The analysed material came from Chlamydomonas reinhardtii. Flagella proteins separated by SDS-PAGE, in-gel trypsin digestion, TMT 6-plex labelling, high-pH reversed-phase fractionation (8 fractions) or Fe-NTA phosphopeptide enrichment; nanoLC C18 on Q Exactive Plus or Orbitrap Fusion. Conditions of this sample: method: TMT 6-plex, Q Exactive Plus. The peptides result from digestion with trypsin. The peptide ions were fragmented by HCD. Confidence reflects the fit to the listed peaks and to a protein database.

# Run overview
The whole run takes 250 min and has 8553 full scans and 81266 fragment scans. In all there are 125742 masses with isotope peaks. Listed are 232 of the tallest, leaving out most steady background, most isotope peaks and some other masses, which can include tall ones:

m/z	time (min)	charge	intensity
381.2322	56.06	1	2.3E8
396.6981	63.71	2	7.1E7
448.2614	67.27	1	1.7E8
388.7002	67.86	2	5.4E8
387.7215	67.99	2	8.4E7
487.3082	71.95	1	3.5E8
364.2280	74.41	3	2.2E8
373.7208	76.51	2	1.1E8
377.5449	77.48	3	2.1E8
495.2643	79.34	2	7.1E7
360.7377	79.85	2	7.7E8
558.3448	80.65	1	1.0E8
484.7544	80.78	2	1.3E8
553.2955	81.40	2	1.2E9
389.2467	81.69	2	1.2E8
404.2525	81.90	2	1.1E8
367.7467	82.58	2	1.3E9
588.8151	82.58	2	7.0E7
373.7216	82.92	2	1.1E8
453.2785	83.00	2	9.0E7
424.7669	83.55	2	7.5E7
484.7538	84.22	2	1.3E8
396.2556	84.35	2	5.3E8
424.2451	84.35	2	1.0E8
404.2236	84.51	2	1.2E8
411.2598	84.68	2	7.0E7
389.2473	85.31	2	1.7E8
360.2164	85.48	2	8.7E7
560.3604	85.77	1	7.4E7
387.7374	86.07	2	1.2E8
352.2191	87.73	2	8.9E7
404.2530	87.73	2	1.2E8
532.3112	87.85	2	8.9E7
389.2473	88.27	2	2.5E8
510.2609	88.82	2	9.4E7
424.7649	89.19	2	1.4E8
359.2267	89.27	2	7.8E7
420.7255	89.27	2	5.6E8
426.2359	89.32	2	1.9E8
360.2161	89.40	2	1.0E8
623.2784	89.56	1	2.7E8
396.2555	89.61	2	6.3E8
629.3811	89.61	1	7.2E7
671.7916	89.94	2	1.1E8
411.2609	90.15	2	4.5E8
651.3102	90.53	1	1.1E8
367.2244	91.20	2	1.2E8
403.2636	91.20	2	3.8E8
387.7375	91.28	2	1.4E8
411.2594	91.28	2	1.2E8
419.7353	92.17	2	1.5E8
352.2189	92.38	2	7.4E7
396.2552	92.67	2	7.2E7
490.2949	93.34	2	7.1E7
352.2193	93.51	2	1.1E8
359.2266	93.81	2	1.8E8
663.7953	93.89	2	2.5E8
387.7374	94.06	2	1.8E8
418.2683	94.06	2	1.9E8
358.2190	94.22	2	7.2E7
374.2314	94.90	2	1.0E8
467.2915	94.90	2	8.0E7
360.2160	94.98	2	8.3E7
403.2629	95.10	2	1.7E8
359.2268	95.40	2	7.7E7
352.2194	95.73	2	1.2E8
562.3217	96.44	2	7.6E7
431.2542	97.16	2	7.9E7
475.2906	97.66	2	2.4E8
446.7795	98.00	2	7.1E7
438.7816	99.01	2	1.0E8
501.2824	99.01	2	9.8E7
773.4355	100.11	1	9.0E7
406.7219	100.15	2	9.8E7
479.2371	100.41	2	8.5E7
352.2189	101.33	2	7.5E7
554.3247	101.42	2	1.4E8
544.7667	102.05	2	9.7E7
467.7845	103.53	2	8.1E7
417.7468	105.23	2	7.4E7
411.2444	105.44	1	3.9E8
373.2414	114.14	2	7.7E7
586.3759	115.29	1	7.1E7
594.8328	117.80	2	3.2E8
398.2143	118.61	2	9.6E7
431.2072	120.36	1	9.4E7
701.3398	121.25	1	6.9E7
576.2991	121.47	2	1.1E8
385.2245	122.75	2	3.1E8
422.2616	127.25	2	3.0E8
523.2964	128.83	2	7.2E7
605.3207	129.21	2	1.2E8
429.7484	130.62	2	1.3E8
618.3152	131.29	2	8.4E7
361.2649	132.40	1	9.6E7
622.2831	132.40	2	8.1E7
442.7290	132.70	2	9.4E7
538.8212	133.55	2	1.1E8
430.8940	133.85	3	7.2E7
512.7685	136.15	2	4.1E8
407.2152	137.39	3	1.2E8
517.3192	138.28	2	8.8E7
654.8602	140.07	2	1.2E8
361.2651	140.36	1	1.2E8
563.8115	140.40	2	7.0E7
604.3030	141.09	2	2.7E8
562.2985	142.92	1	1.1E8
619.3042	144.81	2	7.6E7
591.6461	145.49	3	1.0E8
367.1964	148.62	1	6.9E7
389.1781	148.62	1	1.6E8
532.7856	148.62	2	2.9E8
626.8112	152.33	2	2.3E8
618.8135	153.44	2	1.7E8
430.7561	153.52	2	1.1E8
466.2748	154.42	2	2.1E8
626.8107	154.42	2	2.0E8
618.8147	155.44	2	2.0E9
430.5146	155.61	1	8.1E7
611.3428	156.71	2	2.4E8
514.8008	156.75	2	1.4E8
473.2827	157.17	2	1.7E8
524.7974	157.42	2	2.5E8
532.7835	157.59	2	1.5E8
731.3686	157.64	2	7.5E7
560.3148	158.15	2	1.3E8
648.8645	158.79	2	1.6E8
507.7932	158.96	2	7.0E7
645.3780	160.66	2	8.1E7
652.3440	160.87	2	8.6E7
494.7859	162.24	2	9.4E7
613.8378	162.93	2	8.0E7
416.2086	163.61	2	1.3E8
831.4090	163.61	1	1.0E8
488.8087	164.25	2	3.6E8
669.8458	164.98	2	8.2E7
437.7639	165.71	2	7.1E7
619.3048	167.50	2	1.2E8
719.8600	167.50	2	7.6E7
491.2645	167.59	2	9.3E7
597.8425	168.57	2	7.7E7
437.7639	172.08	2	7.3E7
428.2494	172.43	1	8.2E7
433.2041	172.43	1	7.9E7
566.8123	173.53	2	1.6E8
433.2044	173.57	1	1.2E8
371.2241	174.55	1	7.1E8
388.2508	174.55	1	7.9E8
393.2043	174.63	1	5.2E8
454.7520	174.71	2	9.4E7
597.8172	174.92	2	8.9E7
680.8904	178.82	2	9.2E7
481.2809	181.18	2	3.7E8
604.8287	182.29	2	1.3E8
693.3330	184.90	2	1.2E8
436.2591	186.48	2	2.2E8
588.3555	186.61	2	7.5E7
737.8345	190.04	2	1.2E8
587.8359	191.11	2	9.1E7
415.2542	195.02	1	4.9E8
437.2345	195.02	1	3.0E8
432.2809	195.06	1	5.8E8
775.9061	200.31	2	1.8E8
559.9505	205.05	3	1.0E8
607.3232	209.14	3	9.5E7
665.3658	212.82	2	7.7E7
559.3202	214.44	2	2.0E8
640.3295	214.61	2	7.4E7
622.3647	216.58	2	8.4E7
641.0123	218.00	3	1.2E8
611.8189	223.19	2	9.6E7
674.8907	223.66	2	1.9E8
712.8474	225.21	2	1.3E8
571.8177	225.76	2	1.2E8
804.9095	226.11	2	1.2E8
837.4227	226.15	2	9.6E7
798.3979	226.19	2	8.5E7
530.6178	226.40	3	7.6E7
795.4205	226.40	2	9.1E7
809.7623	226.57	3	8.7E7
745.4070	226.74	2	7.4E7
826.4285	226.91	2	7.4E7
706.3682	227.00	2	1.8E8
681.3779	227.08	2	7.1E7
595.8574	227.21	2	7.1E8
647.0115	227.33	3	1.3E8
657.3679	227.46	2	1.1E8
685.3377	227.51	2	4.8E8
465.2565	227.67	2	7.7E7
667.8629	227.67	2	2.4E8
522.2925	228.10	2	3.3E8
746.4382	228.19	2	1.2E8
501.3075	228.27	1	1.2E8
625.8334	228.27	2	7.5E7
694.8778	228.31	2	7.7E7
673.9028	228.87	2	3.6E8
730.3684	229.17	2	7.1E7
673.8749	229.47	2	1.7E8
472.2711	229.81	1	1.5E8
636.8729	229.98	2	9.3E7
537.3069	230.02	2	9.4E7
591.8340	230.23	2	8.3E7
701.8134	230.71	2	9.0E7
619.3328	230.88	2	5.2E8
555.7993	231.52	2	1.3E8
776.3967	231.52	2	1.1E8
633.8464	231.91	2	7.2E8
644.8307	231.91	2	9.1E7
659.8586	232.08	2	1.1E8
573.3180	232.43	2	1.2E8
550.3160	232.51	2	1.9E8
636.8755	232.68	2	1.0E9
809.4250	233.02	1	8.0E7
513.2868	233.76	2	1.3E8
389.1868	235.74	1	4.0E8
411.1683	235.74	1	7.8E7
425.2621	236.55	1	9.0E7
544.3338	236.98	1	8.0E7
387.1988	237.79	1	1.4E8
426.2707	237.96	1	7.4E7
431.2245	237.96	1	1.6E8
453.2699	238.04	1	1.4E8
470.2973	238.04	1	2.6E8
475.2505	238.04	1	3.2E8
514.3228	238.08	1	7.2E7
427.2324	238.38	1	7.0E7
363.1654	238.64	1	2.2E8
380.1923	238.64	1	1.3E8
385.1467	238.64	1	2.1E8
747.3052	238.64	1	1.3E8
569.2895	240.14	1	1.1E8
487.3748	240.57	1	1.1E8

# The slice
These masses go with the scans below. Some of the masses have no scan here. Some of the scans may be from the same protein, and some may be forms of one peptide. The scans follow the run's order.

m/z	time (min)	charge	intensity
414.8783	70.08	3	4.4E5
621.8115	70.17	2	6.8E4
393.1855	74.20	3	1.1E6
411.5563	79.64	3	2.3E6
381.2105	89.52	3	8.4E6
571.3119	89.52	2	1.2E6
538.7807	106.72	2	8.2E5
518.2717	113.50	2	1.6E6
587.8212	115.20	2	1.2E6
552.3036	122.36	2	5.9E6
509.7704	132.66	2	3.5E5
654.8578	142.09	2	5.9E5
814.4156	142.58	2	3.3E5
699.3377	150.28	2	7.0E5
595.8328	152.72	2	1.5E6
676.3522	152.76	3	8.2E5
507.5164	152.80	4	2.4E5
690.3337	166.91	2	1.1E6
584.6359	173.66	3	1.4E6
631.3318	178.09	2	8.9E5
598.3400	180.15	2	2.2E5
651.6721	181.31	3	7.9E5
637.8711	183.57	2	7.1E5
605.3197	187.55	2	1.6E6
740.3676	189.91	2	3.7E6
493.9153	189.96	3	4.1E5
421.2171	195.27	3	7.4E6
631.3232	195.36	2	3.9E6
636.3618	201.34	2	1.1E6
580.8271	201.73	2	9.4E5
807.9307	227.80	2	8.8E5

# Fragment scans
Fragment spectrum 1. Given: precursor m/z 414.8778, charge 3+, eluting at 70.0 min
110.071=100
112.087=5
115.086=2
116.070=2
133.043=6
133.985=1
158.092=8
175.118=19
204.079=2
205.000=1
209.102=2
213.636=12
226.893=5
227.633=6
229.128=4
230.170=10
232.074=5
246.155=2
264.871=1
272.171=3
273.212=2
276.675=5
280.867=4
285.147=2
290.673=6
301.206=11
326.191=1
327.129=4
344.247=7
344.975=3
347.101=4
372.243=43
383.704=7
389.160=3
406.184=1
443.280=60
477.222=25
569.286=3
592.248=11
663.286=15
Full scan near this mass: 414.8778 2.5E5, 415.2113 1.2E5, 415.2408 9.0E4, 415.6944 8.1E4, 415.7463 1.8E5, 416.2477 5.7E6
Assignments:
110.071,immonium H
112.087,immonium R-NH3
133.043,immonium C(cam)
158.092,y1-NH3
175.118,y1
204.079,internal AC(+57.02)-CO
209.102,internal AH
229.128,y2-NH3
230.170,whole tag
232.074,internal AC(+57.02)
246.155,y2
273.212,a1
290.673,b4²⁺
301.206,b1
326.191,b5²⁺
344.247,a2
347.101,internal DAC(+57.02)
372.243,b2
383.704,b6²⁺
389.160,y3-NH3
406.184,y3
443.280,b3
477.222,y4
592.248,y5
663.286,y6
What it could be:
1) (+229.16)-AAAHADAC(+57.02)AR - secure

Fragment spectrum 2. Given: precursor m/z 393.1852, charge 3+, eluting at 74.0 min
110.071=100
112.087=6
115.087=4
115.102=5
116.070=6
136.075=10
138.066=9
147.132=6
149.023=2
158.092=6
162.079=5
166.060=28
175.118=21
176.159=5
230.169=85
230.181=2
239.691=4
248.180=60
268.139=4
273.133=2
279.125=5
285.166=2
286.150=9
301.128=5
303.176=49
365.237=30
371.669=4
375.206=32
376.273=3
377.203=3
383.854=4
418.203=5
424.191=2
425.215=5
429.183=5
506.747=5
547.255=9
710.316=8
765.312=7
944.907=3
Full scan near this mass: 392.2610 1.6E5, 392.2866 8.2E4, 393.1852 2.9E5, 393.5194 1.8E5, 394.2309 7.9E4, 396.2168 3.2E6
Assignments: no assignments
What it could be: unidentified

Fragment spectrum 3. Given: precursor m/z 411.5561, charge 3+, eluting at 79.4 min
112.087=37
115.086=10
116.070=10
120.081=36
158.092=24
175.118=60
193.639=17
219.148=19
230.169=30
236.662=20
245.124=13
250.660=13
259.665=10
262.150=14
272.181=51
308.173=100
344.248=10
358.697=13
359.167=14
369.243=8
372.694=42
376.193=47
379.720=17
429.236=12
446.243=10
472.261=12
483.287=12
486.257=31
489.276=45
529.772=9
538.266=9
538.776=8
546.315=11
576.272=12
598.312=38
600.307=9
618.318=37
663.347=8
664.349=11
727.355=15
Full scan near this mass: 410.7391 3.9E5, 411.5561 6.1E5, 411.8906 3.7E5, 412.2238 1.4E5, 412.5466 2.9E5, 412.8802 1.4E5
Assignments:
112.087,immonium R-NH3
158.092,y1-NH3
175.118,y1
193.639,b1²⁺
230.169,whole tag
245.124,y2-NH3
250.660,b2²⁺
262.150,y2
308.173,b3²⁺
359.167,y3-NH3
372.694,b4²⁺
376.193,y3
429.236,b5²⁺
483.287,b2-NH3
486.257,b6²⁺
489.276,y4
529.772,b7²⁺
598.312,b3-NH3
600.307,y5-H2O
618.318,y5
727.355,b4-NH3
What it could be:
1) (+229.16)-RNDELNSR - secure

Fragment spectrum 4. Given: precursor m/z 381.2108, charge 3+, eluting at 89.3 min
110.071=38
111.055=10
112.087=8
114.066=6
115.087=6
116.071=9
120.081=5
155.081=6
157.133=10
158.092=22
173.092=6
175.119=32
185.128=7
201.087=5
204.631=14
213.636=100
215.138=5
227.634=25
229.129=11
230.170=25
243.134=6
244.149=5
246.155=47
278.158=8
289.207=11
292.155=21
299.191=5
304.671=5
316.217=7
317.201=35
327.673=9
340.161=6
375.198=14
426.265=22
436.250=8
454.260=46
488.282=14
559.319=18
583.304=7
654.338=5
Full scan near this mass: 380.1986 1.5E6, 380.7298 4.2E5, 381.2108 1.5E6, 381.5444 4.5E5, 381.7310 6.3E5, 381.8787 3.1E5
Assignments:
110.071,immonium H
112.087,immonium R-NH3
157.133,internal AL-CO
158.092,y1-NH3
173.092,internal EA-CO
175.119,y1
185.128,internal AL
201.087,internal EA
215.138,internal LE-CO
227.634,b2²⁺
229.129,y2-NH3
230.170,whole tag
243.134,internal LE
246.155,y2
289.207,a1
292.155,b3²⁺
317.201,b1
327.673,b4²⁺
375.198,y3
426.265,a2
436.250,b2-H2O
454.260,b2
488.282,y4
559.319,y5
583.304,b3
654.338,b4
What it could be:
1) (+229.16)-SHEALEAR - secure

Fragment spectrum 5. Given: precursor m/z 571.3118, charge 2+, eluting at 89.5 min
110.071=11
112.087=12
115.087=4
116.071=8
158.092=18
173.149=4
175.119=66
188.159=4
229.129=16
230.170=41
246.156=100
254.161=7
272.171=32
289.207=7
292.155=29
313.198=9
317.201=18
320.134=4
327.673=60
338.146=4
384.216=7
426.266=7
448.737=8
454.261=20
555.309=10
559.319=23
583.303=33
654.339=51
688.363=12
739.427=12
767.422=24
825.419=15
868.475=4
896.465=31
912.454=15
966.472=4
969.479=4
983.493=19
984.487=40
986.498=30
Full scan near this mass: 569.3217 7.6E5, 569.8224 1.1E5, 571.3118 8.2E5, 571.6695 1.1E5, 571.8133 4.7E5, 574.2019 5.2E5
Same neutral mass as scan 4, at another charge and at about the same time. Recurring here: that scan's b1, b2, b3, b4, b4²⁺, y1, y2 and y5.
Assignments:
110.071,immonium H
112.087,immonium R-NH3
158.092,y1-NH3
175.119,y1
229.129,y2-NH3
230.170,whole tag
246.156,y2
289.207,a1
317.201,b1
320.134,internal HEA-H2O
327.673,b4²⁺
338.146,internal HEA
384.216,b5²⁺
426.266,a2
448.737,b6²⁺
454.261,b2
555.309,a3
559.319,y5
583.303,b3
654.339,b4
688.363,y6
739.427,a5
767.422,b5
825.419,y7
868.475,a6
896.465,b6
What it could be:
1) (+229.16)-SHEALEAR - secure

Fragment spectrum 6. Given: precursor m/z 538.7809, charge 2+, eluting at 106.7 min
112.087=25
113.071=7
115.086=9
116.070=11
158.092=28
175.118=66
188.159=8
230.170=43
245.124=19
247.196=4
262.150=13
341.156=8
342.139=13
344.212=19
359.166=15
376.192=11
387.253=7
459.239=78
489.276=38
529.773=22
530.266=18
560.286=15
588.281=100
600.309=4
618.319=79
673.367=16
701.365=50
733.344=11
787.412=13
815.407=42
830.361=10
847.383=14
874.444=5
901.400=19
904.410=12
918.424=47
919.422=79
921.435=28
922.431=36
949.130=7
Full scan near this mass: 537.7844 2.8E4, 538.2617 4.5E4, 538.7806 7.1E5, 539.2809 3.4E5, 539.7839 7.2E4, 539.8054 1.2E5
Relative to scan 3, the neutral mass is about 156.10 Da lighter. Recurring here: that scan's y1, y2, y3, y4 and y5.
Assignments:
112.087,immonium R-NH3
158.092,y1-NH3
175.118,y1
230.170,whole tag
245.124,y2-NH3
262.150,y2
344.212,b1
359.166,y3-NH3
376.192,y3
459.239,b2
489.276,y4
529.773,precursor-H2O²⁺
530.266,precursor-NH3²⁺
560.286,a3
588.281,b3
600.309,y5-H2O
618.319,y5
673.367,a4
701.365,b4
733.344,y6
787.412,a5
815.407,b5
What it could be:
1) (+229.16)-NDELNSR - secure

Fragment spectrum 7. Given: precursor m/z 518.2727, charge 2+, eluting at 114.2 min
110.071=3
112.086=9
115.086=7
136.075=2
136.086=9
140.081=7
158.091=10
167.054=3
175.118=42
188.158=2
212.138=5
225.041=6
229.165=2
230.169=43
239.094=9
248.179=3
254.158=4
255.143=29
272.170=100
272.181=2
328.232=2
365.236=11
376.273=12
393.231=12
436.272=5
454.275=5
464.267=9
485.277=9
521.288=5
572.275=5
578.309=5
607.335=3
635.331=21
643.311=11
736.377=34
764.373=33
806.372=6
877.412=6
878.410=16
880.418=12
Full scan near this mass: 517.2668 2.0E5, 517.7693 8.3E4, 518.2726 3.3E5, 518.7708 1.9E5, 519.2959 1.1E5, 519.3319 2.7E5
Assignments:
112.086,immonium R-NH3
136.075,immonium Y
158.091,y1-NH3
175.118,y1
230.169,whole tag
254.158,y2-H2O
255.143,y2-NH3
272.170,y2
365.236,a1
393.231,b1
436.272,a2
464.267,b2
521.288,b3
572.275,y6
578.309,b4
607.335,a5
635.331,b5
643.311,y7
736.377,a6
764.373,b6
What it could be:
1) (+229.16)-YAGGGEPR - probable

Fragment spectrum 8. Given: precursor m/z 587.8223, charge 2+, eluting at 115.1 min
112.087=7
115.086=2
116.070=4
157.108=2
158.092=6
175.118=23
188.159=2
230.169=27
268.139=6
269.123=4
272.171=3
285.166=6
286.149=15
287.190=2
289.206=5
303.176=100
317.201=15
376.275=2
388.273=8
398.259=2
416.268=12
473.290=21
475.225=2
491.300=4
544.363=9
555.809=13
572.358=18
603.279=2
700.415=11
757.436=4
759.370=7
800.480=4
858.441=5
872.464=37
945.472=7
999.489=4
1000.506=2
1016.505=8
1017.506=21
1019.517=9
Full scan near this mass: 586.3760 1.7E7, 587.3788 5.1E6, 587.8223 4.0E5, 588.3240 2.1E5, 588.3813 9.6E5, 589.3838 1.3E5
Assignments:
112.087,immonium R-NH3
157.108,y1-H2O
158.092,y1-NH3
175.118,y1
230.169,whole tag
285.166,y2-H2O
286.149,y2-NH3
289.206,a1
303.176,y2
317.201,b1
388.273,a2
398.259,b2-H2O
416.268,b2
473.290,b3
475.225,y4
544.363,a4
572.358,b4
603.279,y5
700.415,b5
757.436,b6
759.370,y7
858.441,y8
872.464,b7
What it could be:
1) (+229.16)-SVGVQGDQR - secure

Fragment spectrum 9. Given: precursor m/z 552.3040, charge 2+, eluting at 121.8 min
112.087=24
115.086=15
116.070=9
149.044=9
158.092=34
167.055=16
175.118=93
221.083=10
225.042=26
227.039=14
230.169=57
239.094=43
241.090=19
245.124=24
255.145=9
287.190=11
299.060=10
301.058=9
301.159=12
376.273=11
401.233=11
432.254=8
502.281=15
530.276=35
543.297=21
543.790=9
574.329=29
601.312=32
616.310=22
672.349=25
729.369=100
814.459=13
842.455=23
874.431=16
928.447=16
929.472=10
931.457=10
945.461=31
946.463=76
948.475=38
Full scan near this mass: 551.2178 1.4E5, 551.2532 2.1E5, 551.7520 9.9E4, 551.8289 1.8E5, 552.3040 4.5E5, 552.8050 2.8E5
Assignments:
112.087,immonium R-NH3
158.092,y1-NH3
175.118,y1
230.169,whole tag
245.124,y2-NH3
287.190,b1
401.233,b2
432.254,y4
502.281,a3
530.276,b3
543.297,precursor-H2O²⁺
543.790,precursor-NH3²⁺
574.329,y6
601.312,b4
672.349,b5
729.369,b6
814.459,a7
842.455,b7
What it could be:
1) (+229.16)-GNEAAGLSR - secure

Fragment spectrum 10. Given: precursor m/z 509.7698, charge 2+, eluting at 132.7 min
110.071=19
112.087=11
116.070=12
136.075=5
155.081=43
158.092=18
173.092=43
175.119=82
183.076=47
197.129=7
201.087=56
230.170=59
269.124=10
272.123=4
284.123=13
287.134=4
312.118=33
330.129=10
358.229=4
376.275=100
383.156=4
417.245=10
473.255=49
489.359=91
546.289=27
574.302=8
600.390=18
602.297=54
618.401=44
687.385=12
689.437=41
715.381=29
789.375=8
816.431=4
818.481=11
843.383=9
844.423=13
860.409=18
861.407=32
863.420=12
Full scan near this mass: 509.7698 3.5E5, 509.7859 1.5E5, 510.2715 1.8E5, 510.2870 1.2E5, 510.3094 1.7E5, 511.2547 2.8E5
Assignments:
112.087,immonium R-NH3
158.092,y1-NH3
175.119,y1
230.170,whole tag
287.134,y2-NH3
358.229,b2
417.245,y3
473.255,b3
546.289,y4
574.302,a4
602.297,b4
687.385,a5
715.381,b5
816.431,a6
844.423,b6
What it could be:
1) (+229.16)-GADELER - secure

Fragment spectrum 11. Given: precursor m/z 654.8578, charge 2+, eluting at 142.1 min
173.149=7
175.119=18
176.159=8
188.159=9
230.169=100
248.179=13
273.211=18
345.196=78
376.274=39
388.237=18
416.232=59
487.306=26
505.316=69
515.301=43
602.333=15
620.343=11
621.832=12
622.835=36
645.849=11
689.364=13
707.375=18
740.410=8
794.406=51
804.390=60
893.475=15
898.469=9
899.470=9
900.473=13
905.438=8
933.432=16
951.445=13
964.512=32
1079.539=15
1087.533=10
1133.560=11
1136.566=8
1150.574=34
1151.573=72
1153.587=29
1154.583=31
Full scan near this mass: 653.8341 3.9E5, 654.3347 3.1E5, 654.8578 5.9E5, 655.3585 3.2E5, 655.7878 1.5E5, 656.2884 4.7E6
Assignments:
230.169,whole tag
345.196,b1
376.274,y1
388.237,a2
416.232,b2
487.306,a3
505.316,y2
515.301,b3
602.333,b4
620.343,y3
645.849,precursor-H2O²⁺
689.364,b5
707.375,y4
794.406,y5
804.390,b6
893.475,y6
905.438,a7
933.432,b7
964.512,y7
What it could be:
1) (+229.16)-DAVSSDEK(+229.16) - secure

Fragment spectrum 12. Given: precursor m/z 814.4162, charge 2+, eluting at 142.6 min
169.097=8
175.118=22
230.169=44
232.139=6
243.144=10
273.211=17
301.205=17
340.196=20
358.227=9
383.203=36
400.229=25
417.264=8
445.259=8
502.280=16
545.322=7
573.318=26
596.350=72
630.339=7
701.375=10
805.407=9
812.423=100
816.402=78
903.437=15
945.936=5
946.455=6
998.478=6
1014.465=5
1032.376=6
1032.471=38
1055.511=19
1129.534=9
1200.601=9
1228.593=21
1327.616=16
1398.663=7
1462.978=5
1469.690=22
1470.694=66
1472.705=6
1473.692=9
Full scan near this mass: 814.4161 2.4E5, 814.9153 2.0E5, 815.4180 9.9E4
Assignments:
169.097,internal PA
175.118,y1
230.169,whole tag
232.139,y2
273.211,a1
301.205,b1
358.227,b2
383.203,y4-NH3
400.229,y4
417.264,a3
445.259,b3
502.280,b4
545.322,a5
573.318,b5
596.350,y6
630.339,b6
701.375,b7
805.407,precursor-H2O²⁺
812.423,y8
816.402,b8
903.437,b9
998.478,y10
1014.465,b10-H2O
1032.471,b10
1055.511,y11
1129.534,b11
1200.601,a12
1228.593,b12
1327.616,y15
What it could be:
1) (+229.16)-AGSGAGADSEPVPAGR - secure

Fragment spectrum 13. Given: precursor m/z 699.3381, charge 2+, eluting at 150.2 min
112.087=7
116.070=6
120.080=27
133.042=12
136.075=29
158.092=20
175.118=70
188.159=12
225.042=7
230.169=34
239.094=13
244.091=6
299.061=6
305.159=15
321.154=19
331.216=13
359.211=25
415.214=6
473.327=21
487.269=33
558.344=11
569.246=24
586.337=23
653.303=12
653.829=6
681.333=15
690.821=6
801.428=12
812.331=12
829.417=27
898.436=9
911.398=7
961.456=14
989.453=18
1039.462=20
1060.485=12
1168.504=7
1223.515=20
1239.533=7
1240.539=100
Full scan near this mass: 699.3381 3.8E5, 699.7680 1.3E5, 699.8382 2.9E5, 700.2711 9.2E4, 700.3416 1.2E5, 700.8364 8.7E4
Assignments:
112.087,immonium R-NH3
133.042,immonium C(cam)
136.075,immonium Y
158.092,y1-NH3
175.118,y1
230.169,whole tag
244.091,internal NE
321.154,y2-NH3
331.216,a1
359.211,b1
487.269,b2
558.344,a3
569.246,y4
586.337,b3
690.821,precursor-NH3²⁺
801.428,a5
812.331,y6
829.417,b5
911.398,y7
961.456,a6
989.453,b6
1039.462,y8
1060.485,b7
What it could be:
1) (+229.16)-EQVNEC(+57.02)AYR - secure

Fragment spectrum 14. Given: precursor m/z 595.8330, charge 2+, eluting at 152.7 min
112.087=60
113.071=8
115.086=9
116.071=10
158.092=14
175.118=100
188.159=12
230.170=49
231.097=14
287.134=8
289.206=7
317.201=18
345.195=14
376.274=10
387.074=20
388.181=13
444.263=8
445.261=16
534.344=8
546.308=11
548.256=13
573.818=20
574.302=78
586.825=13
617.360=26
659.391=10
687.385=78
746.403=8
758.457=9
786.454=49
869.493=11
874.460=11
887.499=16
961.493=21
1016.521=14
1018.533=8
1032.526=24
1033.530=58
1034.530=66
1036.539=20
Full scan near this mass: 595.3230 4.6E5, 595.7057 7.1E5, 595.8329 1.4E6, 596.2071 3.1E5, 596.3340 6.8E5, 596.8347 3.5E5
Assignments:
112.087,immonium R-NH3
158.092,y1-NH3
175.118,y1
230.170,whole tag
231.097,internal TE
287.134,y2-NH3
289.206,a1
317.201,b1
388.181,y3-NH3
445.261,b2
546.308,a3
574.302,b3
586.825,precursor-H2O²⁺
617.360,y5
659.391,a4
687.385,b4
746.403,y6
758.457,a5
786.454,b5
869.493,b6-H2O
874.460,y7
887.499,b6
What it could be:
1) (+229.16)-SQELVTER - secure

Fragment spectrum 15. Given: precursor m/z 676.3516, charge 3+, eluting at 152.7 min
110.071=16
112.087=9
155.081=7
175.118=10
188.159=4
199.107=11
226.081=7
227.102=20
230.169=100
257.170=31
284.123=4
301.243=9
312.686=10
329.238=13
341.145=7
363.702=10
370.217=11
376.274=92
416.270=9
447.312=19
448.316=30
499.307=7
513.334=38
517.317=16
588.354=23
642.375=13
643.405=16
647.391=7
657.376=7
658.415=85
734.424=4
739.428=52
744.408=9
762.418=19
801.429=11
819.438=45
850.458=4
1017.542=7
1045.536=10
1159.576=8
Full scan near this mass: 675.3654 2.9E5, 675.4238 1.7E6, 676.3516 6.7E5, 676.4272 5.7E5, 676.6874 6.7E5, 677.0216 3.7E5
Assignments:
110.071,immonium H
155.081,internal GP
199.107,internal PE-CO
227.102,internal PE
230.169,whole tag
257.170,y2²⁺
284.123,internal GPE
301.243,a1
312.686,y3-H2O²⁺
329.238,b1
341.145,internal PEN
370.217,y4²⁺
376.274,y1
416.270,b2
499.307,b3-H2O
513.334,y2
517.317,b3
588.354,b4
642.375,y3
657.376,b5-H2O
734.424,a6
739.428,y4
744.408,b6-H2O
762.418,b6
801.429,b7-H2O
819.438,b7
850.458,y5-H2O
1017.542,a9
1045.536,b9
1159.576,b10
What it could be:
1) (+229.16)-VSTASSGPENEPEHK(+229.16) - secure

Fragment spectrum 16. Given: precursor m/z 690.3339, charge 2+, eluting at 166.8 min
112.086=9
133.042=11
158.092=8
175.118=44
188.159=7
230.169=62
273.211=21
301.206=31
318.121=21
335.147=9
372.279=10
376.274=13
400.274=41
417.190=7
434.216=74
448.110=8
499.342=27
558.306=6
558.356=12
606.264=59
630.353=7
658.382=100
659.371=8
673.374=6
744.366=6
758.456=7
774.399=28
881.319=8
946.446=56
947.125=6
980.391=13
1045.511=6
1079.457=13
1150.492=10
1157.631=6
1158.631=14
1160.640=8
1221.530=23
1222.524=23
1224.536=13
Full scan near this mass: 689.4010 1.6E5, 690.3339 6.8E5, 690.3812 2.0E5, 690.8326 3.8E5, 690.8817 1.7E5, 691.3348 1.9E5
Assignments:
112.086,immonium R-NH3
133.042,immonium C(cam)
158.092,y1-NH3
175.118,y1
230.169,whole tag
273.211,a1
301.206,b1
318.121,y2-NH3
335.147,y2
372.279,a2
400.274,b2
417.190,y3-NH3
434.216,y3
448.110,internal C(+57.02)DGD
499.342,b3
606.264,y5
659.371,b4
774.399,b5
881.319,y7
946.446,b7
980.391,y8
1045.511,b8
1079.457,y9
What it could be:
1) (+229.16)-AVVC(+57.02)DGDVC(+57.02)R - secure

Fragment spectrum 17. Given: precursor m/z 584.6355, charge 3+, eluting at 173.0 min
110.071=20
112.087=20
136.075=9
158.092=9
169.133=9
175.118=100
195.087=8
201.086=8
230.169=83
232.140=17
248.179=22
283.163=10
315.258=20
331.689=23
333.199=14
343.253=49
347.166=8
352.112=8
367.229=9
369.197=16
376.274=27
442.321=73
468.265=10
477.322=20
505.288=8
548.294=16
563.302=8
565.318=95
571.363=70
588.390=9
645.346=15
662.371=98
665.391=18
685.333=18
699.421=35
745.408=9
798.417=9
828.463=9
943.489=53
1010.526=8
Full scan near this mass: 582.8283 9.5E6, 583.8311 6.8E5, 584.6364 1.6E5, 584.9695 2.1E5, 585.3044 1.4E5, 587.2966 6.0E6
Assignments:
110.071,immonium H
112.087,immonium R-NH3
158.092,y1-NH3
175.118,y1
195.087,internal GH
230.169,whole tag
283.163,y5²⁺
315.258,a1
331.689,y6²⁺
343.253,b1
369.197,y3
442.321,b2
468.265,y4
548.294,y5-NH3
563.302,precursor-CH4SO³⁺
565.318,y5
571.363,b3
645.346,y6-NH3
662.371,y6
699.421,b4
745.408,y7-CH4SO
828.463,b5
943.489,b6
What it could be:
1) (+229.16)-IVEQEDM(+15.99)PPVGHR - secure

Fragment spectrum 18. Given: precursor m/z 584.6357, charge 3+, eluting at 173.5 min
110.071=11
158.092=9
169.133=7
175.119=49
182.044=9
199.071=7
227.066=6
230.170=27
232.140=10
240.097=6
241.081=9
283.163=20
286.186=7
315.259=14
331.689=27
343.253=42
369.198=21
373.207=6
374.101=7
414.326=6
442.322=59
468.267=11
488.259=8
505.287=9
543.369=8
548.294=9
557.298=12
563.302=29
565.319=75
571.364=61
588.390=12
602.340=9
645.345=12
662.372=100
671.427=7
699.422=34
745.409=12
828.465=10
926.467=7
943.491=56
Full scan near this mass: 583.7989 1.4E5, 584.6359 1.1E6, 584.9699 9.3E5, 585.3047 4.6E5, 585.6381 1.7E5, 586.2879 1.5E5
The same precursor as scan 17. The peaks in common include that scan's b6, y1, y3, y4, y5, y5²⁺, y6 and y6²⁺.
Assignments:
110.071,immonium H
158.092,y1-NH3
175.119,y1
230.170,whole tag
283.163,y5²⁺
315.259,a1
331.689,y6²⁺
343.253,b1
369.198,y3
414.326,a2
442.322,b2
468.267,y4
488.259,internal PPVGH
543.369,a3
548.294,y5-NH3
563.302,precursor-CH4SO³⁺
565.319,y5
571.364,b3
645.345,y6-NH3
662.372,y6
671.427,a4
699.422,b4
745.409,y7-CH4SO
828.465,b5
926.467,b6-NH3
943.491,b6
What it could be:
1) (+229.16)-IVEQEDM(+15.99)PPVGHR - secure

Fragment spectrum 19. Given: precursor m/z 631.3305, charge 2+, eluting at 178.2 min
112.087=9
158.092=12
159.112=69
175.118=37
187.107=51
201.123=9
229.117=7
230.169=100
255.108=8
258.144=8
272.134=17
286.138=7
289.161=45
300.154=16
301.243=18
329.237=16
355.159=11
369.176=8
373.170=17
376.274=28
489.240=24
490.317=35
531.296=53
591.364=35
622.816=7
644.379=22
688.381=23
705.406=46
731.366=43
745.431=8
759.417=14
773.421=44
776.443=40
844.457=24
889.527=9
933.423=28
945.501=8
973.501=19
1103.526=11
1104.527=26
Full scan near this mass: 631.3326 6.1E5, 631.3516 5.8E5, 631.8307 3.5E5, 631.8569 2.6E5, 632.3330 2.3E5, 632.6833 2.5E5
Assignments:
112.087,immonium R-NH3
158.092,y1-NH3
175.118,y1
201.123,internal DL-CO
229.117,internal DL
230.169,whole tag
272.134,y2-NH3
289.161,y2
301.243,a1
329.237,b1
489.240,y4
531.296,b3
622.816,precursor-NH3²⁺
644.379,b4
731.366,y6
745.431,a5
773.421,b5
844.457,b6
933.423,y8
945.501,a7
973.501,b7
What it could be:
1) (+229.16)-VSDLEAENR - secure

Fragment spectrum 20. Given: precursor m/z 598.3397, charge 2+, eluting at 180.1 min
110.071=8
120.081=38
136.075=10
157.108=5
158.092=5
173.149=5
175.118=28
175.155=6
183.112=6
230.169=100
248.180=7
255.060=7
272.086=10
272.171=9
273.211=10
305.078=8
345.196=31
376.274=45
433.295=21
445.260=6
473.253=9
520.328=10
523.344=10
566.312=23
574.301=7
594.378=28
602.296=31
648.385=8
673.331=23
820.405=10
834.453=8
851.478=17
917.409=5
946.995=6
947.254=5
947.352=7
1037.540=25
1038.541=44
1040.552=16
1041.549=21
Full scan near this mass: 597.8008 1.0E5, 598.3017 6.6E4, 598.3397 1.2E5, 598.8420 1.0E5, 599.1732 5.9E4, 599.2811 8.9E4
Assignments:
120.081,immonium F
230.169,whole tag
345.196,b1
376.274,y1
523.344,y2
574.301,a4
594.378,y3
602.296,b4
673.331,b5
820.405,b6
834.453,y6-NH3
851.478,y6
What it could be:
1) (+229.16)-DAEGAFK(+229.16) - outside chance

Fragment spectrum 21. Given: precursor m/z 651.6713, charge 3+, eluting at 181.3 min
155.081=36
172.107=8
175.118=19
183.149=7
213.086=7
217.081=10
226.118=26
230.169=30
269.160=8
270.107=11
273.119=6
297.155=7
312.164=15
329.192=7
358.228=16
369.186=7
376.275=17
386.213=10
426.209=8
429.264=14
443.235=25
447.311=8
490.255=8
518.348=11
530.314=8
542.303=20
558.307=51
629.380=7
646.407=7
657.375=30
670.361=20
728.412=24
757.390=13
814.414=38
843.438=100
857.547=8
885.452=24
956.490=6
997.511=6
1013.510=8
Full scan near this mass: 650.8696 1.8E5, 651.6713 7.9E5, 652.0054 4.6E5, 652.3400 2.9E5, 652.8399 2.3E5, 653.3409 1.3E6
Assignments:
155.081,internal PG
175.118,y1
213.086,internal DP
226.118,internal PGA
230.169,whole tag
270.107,internal DPG
273.119,internal AGSG
297.155,internal PGAA
312.164,y3-NH3
329.192,y3
358.228,b1
369.186,y4-NH3
386.213,y4
426.209,y5-NH3
429.264,b2
443.235,y5
530.314,a3
542.303,y6
558.307,b3
629.380,a4
657.375,b4
670.361,y8
728.412,b5
757.390,y9
814.414,y10
843.438,b6
885.452,y11
956.490,y12
997.511,b8
1013.510,y13
What it could be:
1) (+229.16)-QAEVADPGAAGSGAVGGPGR - secure

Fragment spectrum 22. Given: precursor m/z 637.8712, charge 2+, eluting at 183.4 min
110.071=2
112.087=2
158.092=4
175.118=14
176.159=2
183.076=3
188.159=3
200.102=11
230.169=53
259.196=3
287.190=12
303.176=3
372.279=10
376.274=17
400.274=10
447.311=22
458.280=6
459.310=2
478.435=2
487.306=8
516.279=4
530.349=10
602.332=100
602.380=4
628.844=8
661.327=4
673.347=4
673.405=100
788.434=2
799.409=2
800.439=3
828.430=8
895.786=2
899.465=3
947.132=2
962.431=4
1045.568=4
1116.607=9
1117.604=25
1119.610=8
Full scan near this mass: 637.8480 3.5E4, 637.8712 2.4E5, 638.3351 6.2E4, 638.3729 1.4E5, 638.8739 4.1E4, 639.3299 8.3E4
Assignments:
230.169,whole tag
259.196,a1
287.190,b1
372.279,a2
376.274,y1
400.274,b2
447.311,y2
459.310,a3
487.306,b3
602.332,b4
673.405,y4
788.434,y5
828.430,b6
899.465,b7
What it could be:
1) (+229.16)-GLSDPEAK(+229.16) - favoured

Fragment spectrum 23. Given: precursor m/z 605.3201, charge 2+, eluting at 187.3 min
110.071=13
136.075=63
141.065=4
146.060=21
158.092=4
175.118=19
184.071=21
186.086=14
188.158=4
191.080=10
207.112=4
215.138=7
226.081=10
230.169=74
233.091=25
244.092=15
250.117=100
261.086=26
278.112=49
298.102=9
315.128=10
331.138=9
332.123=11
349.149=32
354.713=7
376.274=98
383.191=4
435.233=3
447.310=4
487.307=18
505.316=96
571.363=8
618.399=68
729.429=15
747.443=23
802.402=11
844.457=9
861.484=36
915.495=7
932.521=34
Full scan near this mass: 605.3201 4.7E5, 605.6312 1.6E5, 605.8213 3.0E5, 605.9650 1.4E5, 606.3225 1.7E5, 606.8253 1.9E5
Assignments:
136.075,immonium Y
158.092,internal AN-CO
186.086,internal AN
226.081,internal NE-H2O
230.169,whole tag
244.092,internal NE
250.117,a2
261.086,b2-NH3
278.112,b2
315.128,internal ANE
331.138,b3-H2O
332.123,b3-NH3
349.149,b3
376.274,y1
487.307,y2-H2O
505.316,y2
618.399,y3
729.429,y4-H2O
747.443,y4
844.457,y5-NH3
861.484,y5
915.495,y6-NH3
932.521,y6
What it could be:
1) NYANELEK(+229.16) - secure

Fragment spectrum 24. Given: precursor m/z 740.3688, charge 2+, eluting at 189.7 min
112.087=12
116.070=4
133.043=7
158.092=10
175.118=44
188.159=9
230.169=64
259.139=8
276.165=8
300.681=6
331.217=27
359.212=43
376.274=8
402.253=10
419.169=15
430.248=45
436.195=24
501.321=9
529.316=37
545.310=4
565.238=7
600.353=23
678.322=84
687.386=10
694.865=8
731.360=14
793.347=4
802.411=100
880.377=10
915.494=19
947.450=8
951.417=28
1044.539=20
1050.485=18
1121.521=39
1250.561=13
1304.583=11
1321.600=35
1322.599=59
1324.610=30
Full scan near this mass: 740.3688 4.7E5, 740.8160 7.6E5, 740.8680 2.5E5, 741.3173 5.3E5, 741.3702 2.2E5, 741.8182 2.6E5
Assignments:
112.087,immonium R-NH3
133.043,immonium C(cam)
158.092,y1-NH3
175.118,y1
230.169,whole tag
259.139,y2-NH3
276.165,y2
331.217,a1
359.212,b1
402.253,a2
419.169,y3-NH3
430.248,b2
436.195,y3
501.321,a3
529.316,b3
565.238,y4
600.353,b4
678.322,y5
687.386,b5
731.360,precursor-H2O²⁺
793.347,y6
802.411,b6
880.377,y7
915.494,b7
951.417,y8
1044.539,b8
1050.485,y9
1121.521,y10
What it could be:
1) (+229.16)-EAVASDIEC(+57.02)TR - secure

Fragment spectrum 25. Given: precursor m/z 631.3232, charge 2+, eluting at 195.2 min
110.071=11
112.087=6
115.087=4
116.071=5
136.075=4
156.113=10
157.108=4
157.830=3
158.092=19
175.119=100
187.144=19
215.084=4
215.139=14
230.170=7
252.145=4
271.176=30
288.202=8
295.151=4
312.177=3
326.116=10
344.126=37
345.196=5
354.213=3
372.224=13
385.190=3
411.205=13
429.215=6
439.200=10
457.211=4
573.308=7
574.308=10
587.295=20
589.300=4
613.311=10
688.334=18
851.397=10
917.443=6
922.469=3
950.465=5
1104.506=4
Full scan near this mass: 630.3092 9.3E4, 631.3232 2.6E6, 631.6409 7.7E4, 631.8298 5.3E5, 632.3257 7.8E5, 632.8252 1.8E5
Assignments:
110.071,immonium H
112.087,immonium R-NH3
136.075,immonium Y
157.108,y1-H2O
158.092,y1-NH3
175.119,y1
230.170,whole tag
295.151,y2-NH3
312.177,y2
345.196,b1
573.308,b3
574.308,y4
688.334,b4
851.397,b5
917.443,y7
922.469,a6
950.465,b6
What it could be:
1) (+229.16)-DIDDYVHR - secure

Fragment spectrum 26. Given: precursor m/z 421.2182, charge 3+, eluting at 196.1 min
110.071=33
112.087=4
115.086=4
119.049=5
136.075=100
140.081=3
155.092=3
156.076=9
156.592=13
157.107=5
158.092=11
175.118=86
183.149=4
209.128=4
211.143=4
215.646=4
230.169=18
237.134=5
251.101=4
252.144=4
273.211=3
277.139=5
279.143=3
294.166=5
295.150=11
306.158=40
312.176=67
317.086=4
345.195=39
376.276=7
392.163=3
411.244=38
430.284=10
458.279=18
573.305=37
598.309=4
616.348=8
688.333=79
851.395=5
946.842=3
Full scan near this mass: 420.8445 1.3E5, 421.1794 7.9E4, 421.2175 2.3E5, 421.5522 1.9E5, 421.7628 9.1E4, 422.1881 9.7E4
Same neutral mass as scan 25, at another charge. Shared peaks include scan 25's b1, b3, b4, b5, y1 and y2.
Assignments:
110.071,immonium H
112.087,immonium R-NH3
136.075,immonium Y
156.592,y2²⁺
157.107,y1-H2O
158.092,y1-NH3
175.118,y1
230.169,whole tag
237.134,internal VH
279.143,y4-NH3²⁺
294.166,y2-H2O
295.150,y2-NH3
312.176,y2
345.195,b1
411.244,y3
430.284,a2
458.279,b2
573.305,b3
688.333,b4
851.395,b5
What it could be:
1) (+229.16)-DIDDYVHR - secure

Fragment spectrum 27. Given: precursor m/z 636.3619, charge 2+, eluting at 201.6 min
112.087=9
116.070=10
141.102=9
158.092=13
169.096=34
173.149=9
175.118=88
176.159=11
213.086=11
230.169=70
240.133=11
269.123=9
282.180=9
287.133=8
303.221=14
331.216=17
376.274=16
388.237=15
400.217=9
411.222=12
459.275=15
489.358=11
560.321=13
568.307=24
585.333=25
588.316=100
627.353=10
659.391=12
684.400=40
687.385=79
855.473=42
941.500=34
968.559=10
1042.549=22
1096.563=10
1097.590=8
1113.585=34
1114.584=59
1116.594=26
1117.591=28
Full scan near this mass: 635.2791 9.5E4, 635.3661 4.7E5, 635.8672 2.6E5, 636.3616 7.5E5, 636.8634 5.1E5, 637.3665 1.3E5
Assignments:
112.087,immonium R-NH3
141.102,internal PA-CO
158.092,y1-NH3
169.096,internal PA
175.118,y1
230.169,whole tag
282.180,internal PAL
287.133,y2-NH3
303.221,a1
331.216,b1
388.237,b2
400.217,y3-NH3
411.222,internal PALE
459.275,b3
560.321,a4
568.307,y5-NH3
585.333,y5
588.316,b4
627.353,precursor-H2O²⁺
659.391,a5
684.400,y6
687.385,b5
855.473,b7
941.500,y9
968.559,b8
1097.590,b9
What it could be:
1) (+229.16)-TGAEVPALER - secure

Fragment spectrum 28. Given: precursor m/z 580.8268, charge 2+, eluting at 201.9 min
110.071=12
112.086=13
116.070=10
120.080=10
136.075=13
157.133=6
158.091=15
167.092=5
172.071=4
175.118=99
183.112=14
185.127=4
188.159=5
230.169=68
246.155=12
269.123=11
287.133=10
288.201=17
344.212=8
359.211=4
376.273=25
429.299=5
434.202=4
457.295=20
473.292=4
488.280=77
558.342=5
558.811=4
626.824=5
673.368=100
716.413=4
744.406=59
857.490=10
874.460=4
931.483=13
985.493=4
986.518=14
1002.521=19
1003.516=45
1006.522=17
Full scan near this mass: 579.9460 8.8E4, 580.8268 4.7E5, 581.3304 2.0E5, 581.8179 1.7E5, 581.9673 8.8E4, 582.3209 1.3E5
Assignments:
112.086,immonium R-NH3
157.133,internal AI-CO
158.091,y1-NH3
175.118,y1
185.127,internal AI
230.169,whole tag
287.133,y2-NH3
344.212,b2
429.299,a3
457.295,b3
488.280,y4
558.342,b4
673.368,b5
716.413,a6
744.406,b6
857.490,b7
874.460,y8
What it could be:
1) (+229.16)-GGLTDAIER - secure

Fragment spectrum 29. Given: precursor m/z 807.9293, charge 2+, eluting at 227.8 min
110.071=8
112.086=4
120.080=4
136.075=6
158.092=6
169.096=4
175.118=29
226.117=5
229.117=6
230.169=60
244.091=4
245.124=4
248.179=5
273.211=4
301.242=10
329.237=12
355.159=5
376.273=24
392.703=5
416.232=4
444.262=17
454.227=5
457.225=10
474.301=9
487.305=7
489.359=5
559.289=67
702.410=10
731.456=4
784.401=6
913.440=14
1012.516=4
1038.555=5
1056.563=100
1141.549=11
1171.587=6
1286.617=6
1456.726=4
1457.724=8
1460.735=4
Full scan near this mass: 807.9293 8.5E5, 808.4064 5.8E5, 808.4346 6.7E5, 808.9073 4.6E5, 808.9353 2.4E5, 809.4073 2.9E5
Assignments:
112.086,immonium R-NH3
158.092,y1-NH3
175.118,y1
226.117,internal PQ
229.117,internal EV
230.169,whole tag
245.124,y2-NH3
301.242,a1
329.237,b1
355.159,internal PQE
416.232,y7²⁺
444.262,b2
454.227,internal PQEV
457.225,internal EVEV
474.301,y4
559.289,b3
702.410,y6
784.401,b5
913.440,b6
1012.516,b7
1038.555,y9-H2O
1056.563,y9
1141.549,b8
1171.587,y10
1286.617,y11
What it could be:
1) (+229.16)-VDDPQEVEVLSR - secure

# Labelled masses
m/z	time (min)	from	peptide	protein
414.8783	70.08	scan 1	(+229.16)-AAAHADAC(+57.02)AR	SAM-dependent MTase RsmB/NOP-type domain-containing protein (A0A2K3DXQ0)
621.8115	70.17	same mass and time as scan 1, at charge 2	(+229.16)-AAAHADAC(+57.02)AR	SAM-dependent MTase RsmB/NOP-type domain-containing protein (A0A2K3DXQ0)
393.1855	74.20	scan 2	unknown	-
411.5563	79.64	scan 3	(+229.16)-RNDELNSR	Thioredoxin domain-containing protein (A0A2K3E1G0)
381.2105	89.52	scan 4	(+229.16)-SHEALEAR	Dynein regulatory complex protein 12 (A0A2K3DW17)
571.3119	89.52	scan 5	(+229.16)-SHEALEAR	Dynein regulatory complex protein 12 (A0A2K3DW17)
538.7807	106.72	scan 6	(+229.16)-NDELNSR	Thioredoxin domain-containing protein (A0A2K3E1G0)
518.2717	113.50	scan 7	(+229.16)-YAGGGEPR	PAS domain-containing protein (A0A2K3DIY3)
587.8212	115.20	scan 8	(+229.16)-SVGVQGDQR	GMP synthase [glutamine-hydrolyzing] (Q84UB2)
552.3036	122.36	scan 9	(+229.16)-GNEAAGLSR	PAS domain-containing protein (A0A2K3DIY3)
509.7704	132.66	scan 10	(+229.16)-GADELER	RNA helicase (A0A2K3D9L7)
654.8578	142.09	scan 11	(+229.16)-DAVSSDEK(+229.16)	Thioredoxin domain-containing protein (A0A2K3E1G0)
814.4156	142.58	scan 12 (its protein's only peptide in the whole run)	(+229.16)-AGSGAGADSEPVPAGR	PPM-type phosphatase domain-containing protein (A0A2K3DYA2) (rests on one peptide)
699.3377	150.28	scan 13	(+229.16)-EQVNEC(+57.02)AYR	SAM-dependent MTase RsmB/NOP-type domain-containing protein (A0A2K3DXQ0)
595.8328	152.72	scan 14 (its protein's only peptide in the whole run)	(+229.16)-SQELVTER	Plectin/eS10 N-terminal domain-containing protein (A8J4Q3) (rests on one peptide)
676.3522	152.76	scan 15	(+229.16)-VSTASSGPENEPEHK(+229.16)	Protein kinase domain-containing protein (A0A2K3CRL8)
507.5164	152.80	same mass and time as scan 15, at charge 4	(+229.16)-VSTASSGPENEPEHK(+229.16)	Protein kinase domain-containing protein (A0A2K3CRL8)
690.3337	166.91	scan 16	(+229.16)-AVVC(+57.02)DGDVC(+57.02)R	Thioredoxin domain-containing protein (A0A2K3E1G0)
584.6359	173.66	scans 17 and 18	(+229.16)-IVEQEDM(+15.99)PPVGHR	RNA helicase (A0A2K3D9L7)
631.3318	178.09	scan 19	(+229.16)-VSDLEAENR	Dynein regulatory complex protein 12 (A0A2K3DW17)
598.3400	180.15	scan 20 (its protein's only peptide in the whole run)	(+229.16)-DAEGAFK(+229.16) (only a guess)	Protein kinase domain-containing protein (A0A2K3DA80), if the peptide is right (rests on one peptide)
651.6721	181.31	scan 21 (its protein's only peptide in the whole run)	(+229.16)-QAEVADPGAAGSGAVGGPGR	Uncharacterized protein (A0A2K3D767) (rests on one peptide)
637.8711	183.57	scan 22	(+229.16)-GLSDPEAK(+229.16) (uncertain)	GMP synthase [glutamine-hydrolyzing] (Q84UB2), if the peptide is right
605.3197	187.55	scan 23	NYANELEK(+229.16)	GMP synthase [glutamine-hydrolyzing] (Q84UB2)
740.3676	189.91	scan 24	(+229.16)-EAVASDIEC(+57.02)TR	Thioredoxin domain-containing protein (A0A2K3E1G0)
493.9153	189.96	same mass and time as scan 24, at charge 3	(+229.16)-EAVASDIEC(+57.02)TR	Thioredoxin domain-containing protein (A0A2K3E1G0)
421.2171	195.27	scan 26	(+229.16)-DIDDYVHR	RNA helicase (A0A2K3D9L7)
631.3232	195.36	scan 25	(+229.16)-DIDDYVHR	RNA helicase (A0A2K3D9L7)
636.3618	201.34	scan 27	(+229.16)-TGAEVPALER	Thioredoxin domain-containing protein (A0A2K3E1G0)
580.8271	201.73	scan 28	(+229.16)-GGLTDAIER	Protein kinase domain-containing protein (A0A2K3CRL8)
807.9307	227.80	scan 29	(+229.16)-VDDPQEVEVLSR	PAS domain-containing protein (A0A2K3DIY3)

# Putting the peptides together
- Scans 1 and 13: 2 peptides of SAM-dependent MTase RsmB/NOP-type domain-containing protein (CHLRE_03g179860v5, A0A2K3DXQ0). These scans cover residues 561-570 and 730-738 of its 918 residues.
- Scans 3, 6, 11, 16, 24 and 27: 6 peptides of Thioredoxin domain-containing protein (CHLRE_02g093750v5, A0A2K3E1G0). These scans cover residues 4-13, 166-173, 198-207, 279-286 and 311-321 of its 470 residues.
- Scans 4, 5 and 19: 2 peptides of Dynein regulatory complex protein 12 (CHLRE_03g156300v5, A0A2K3DW17). These scans cover residues 38-45 and 91-99 of its 167 residues.
- Scans 7, 9 and 29: 3 peptides of PAS domain-containing protein (CHLRE_07g319650v5, A0A2K3DIY3). These scans cover residues 399-410, 689-696 and 1268-1276 of its 2333 residues.
- Scans 8 and 23: 2 peptides of GMP synthase [glutamine-hydrolyzing] (CHLRE_02g092900v5, Q84UB2). These scans cover residues 322-329 and 466-474 of its 535 residues. Scan 22 may belong here too.
- Scans 10, 17, 18, 25 and 26: 3 peptides of RNA helicase (CHLRE_10g427700v5, A0A2K3D9L7). These scans cover residues 338-350, 426-432 and 494-501 of its 646 residues.
- Scans 15 and 28: 2 peptides of Protein kinase domain-containing protein (CHLRE_17g739250v5, A0A2K3CRL8). These scans cover residues 58-72 and 553-561 of its 742 residues.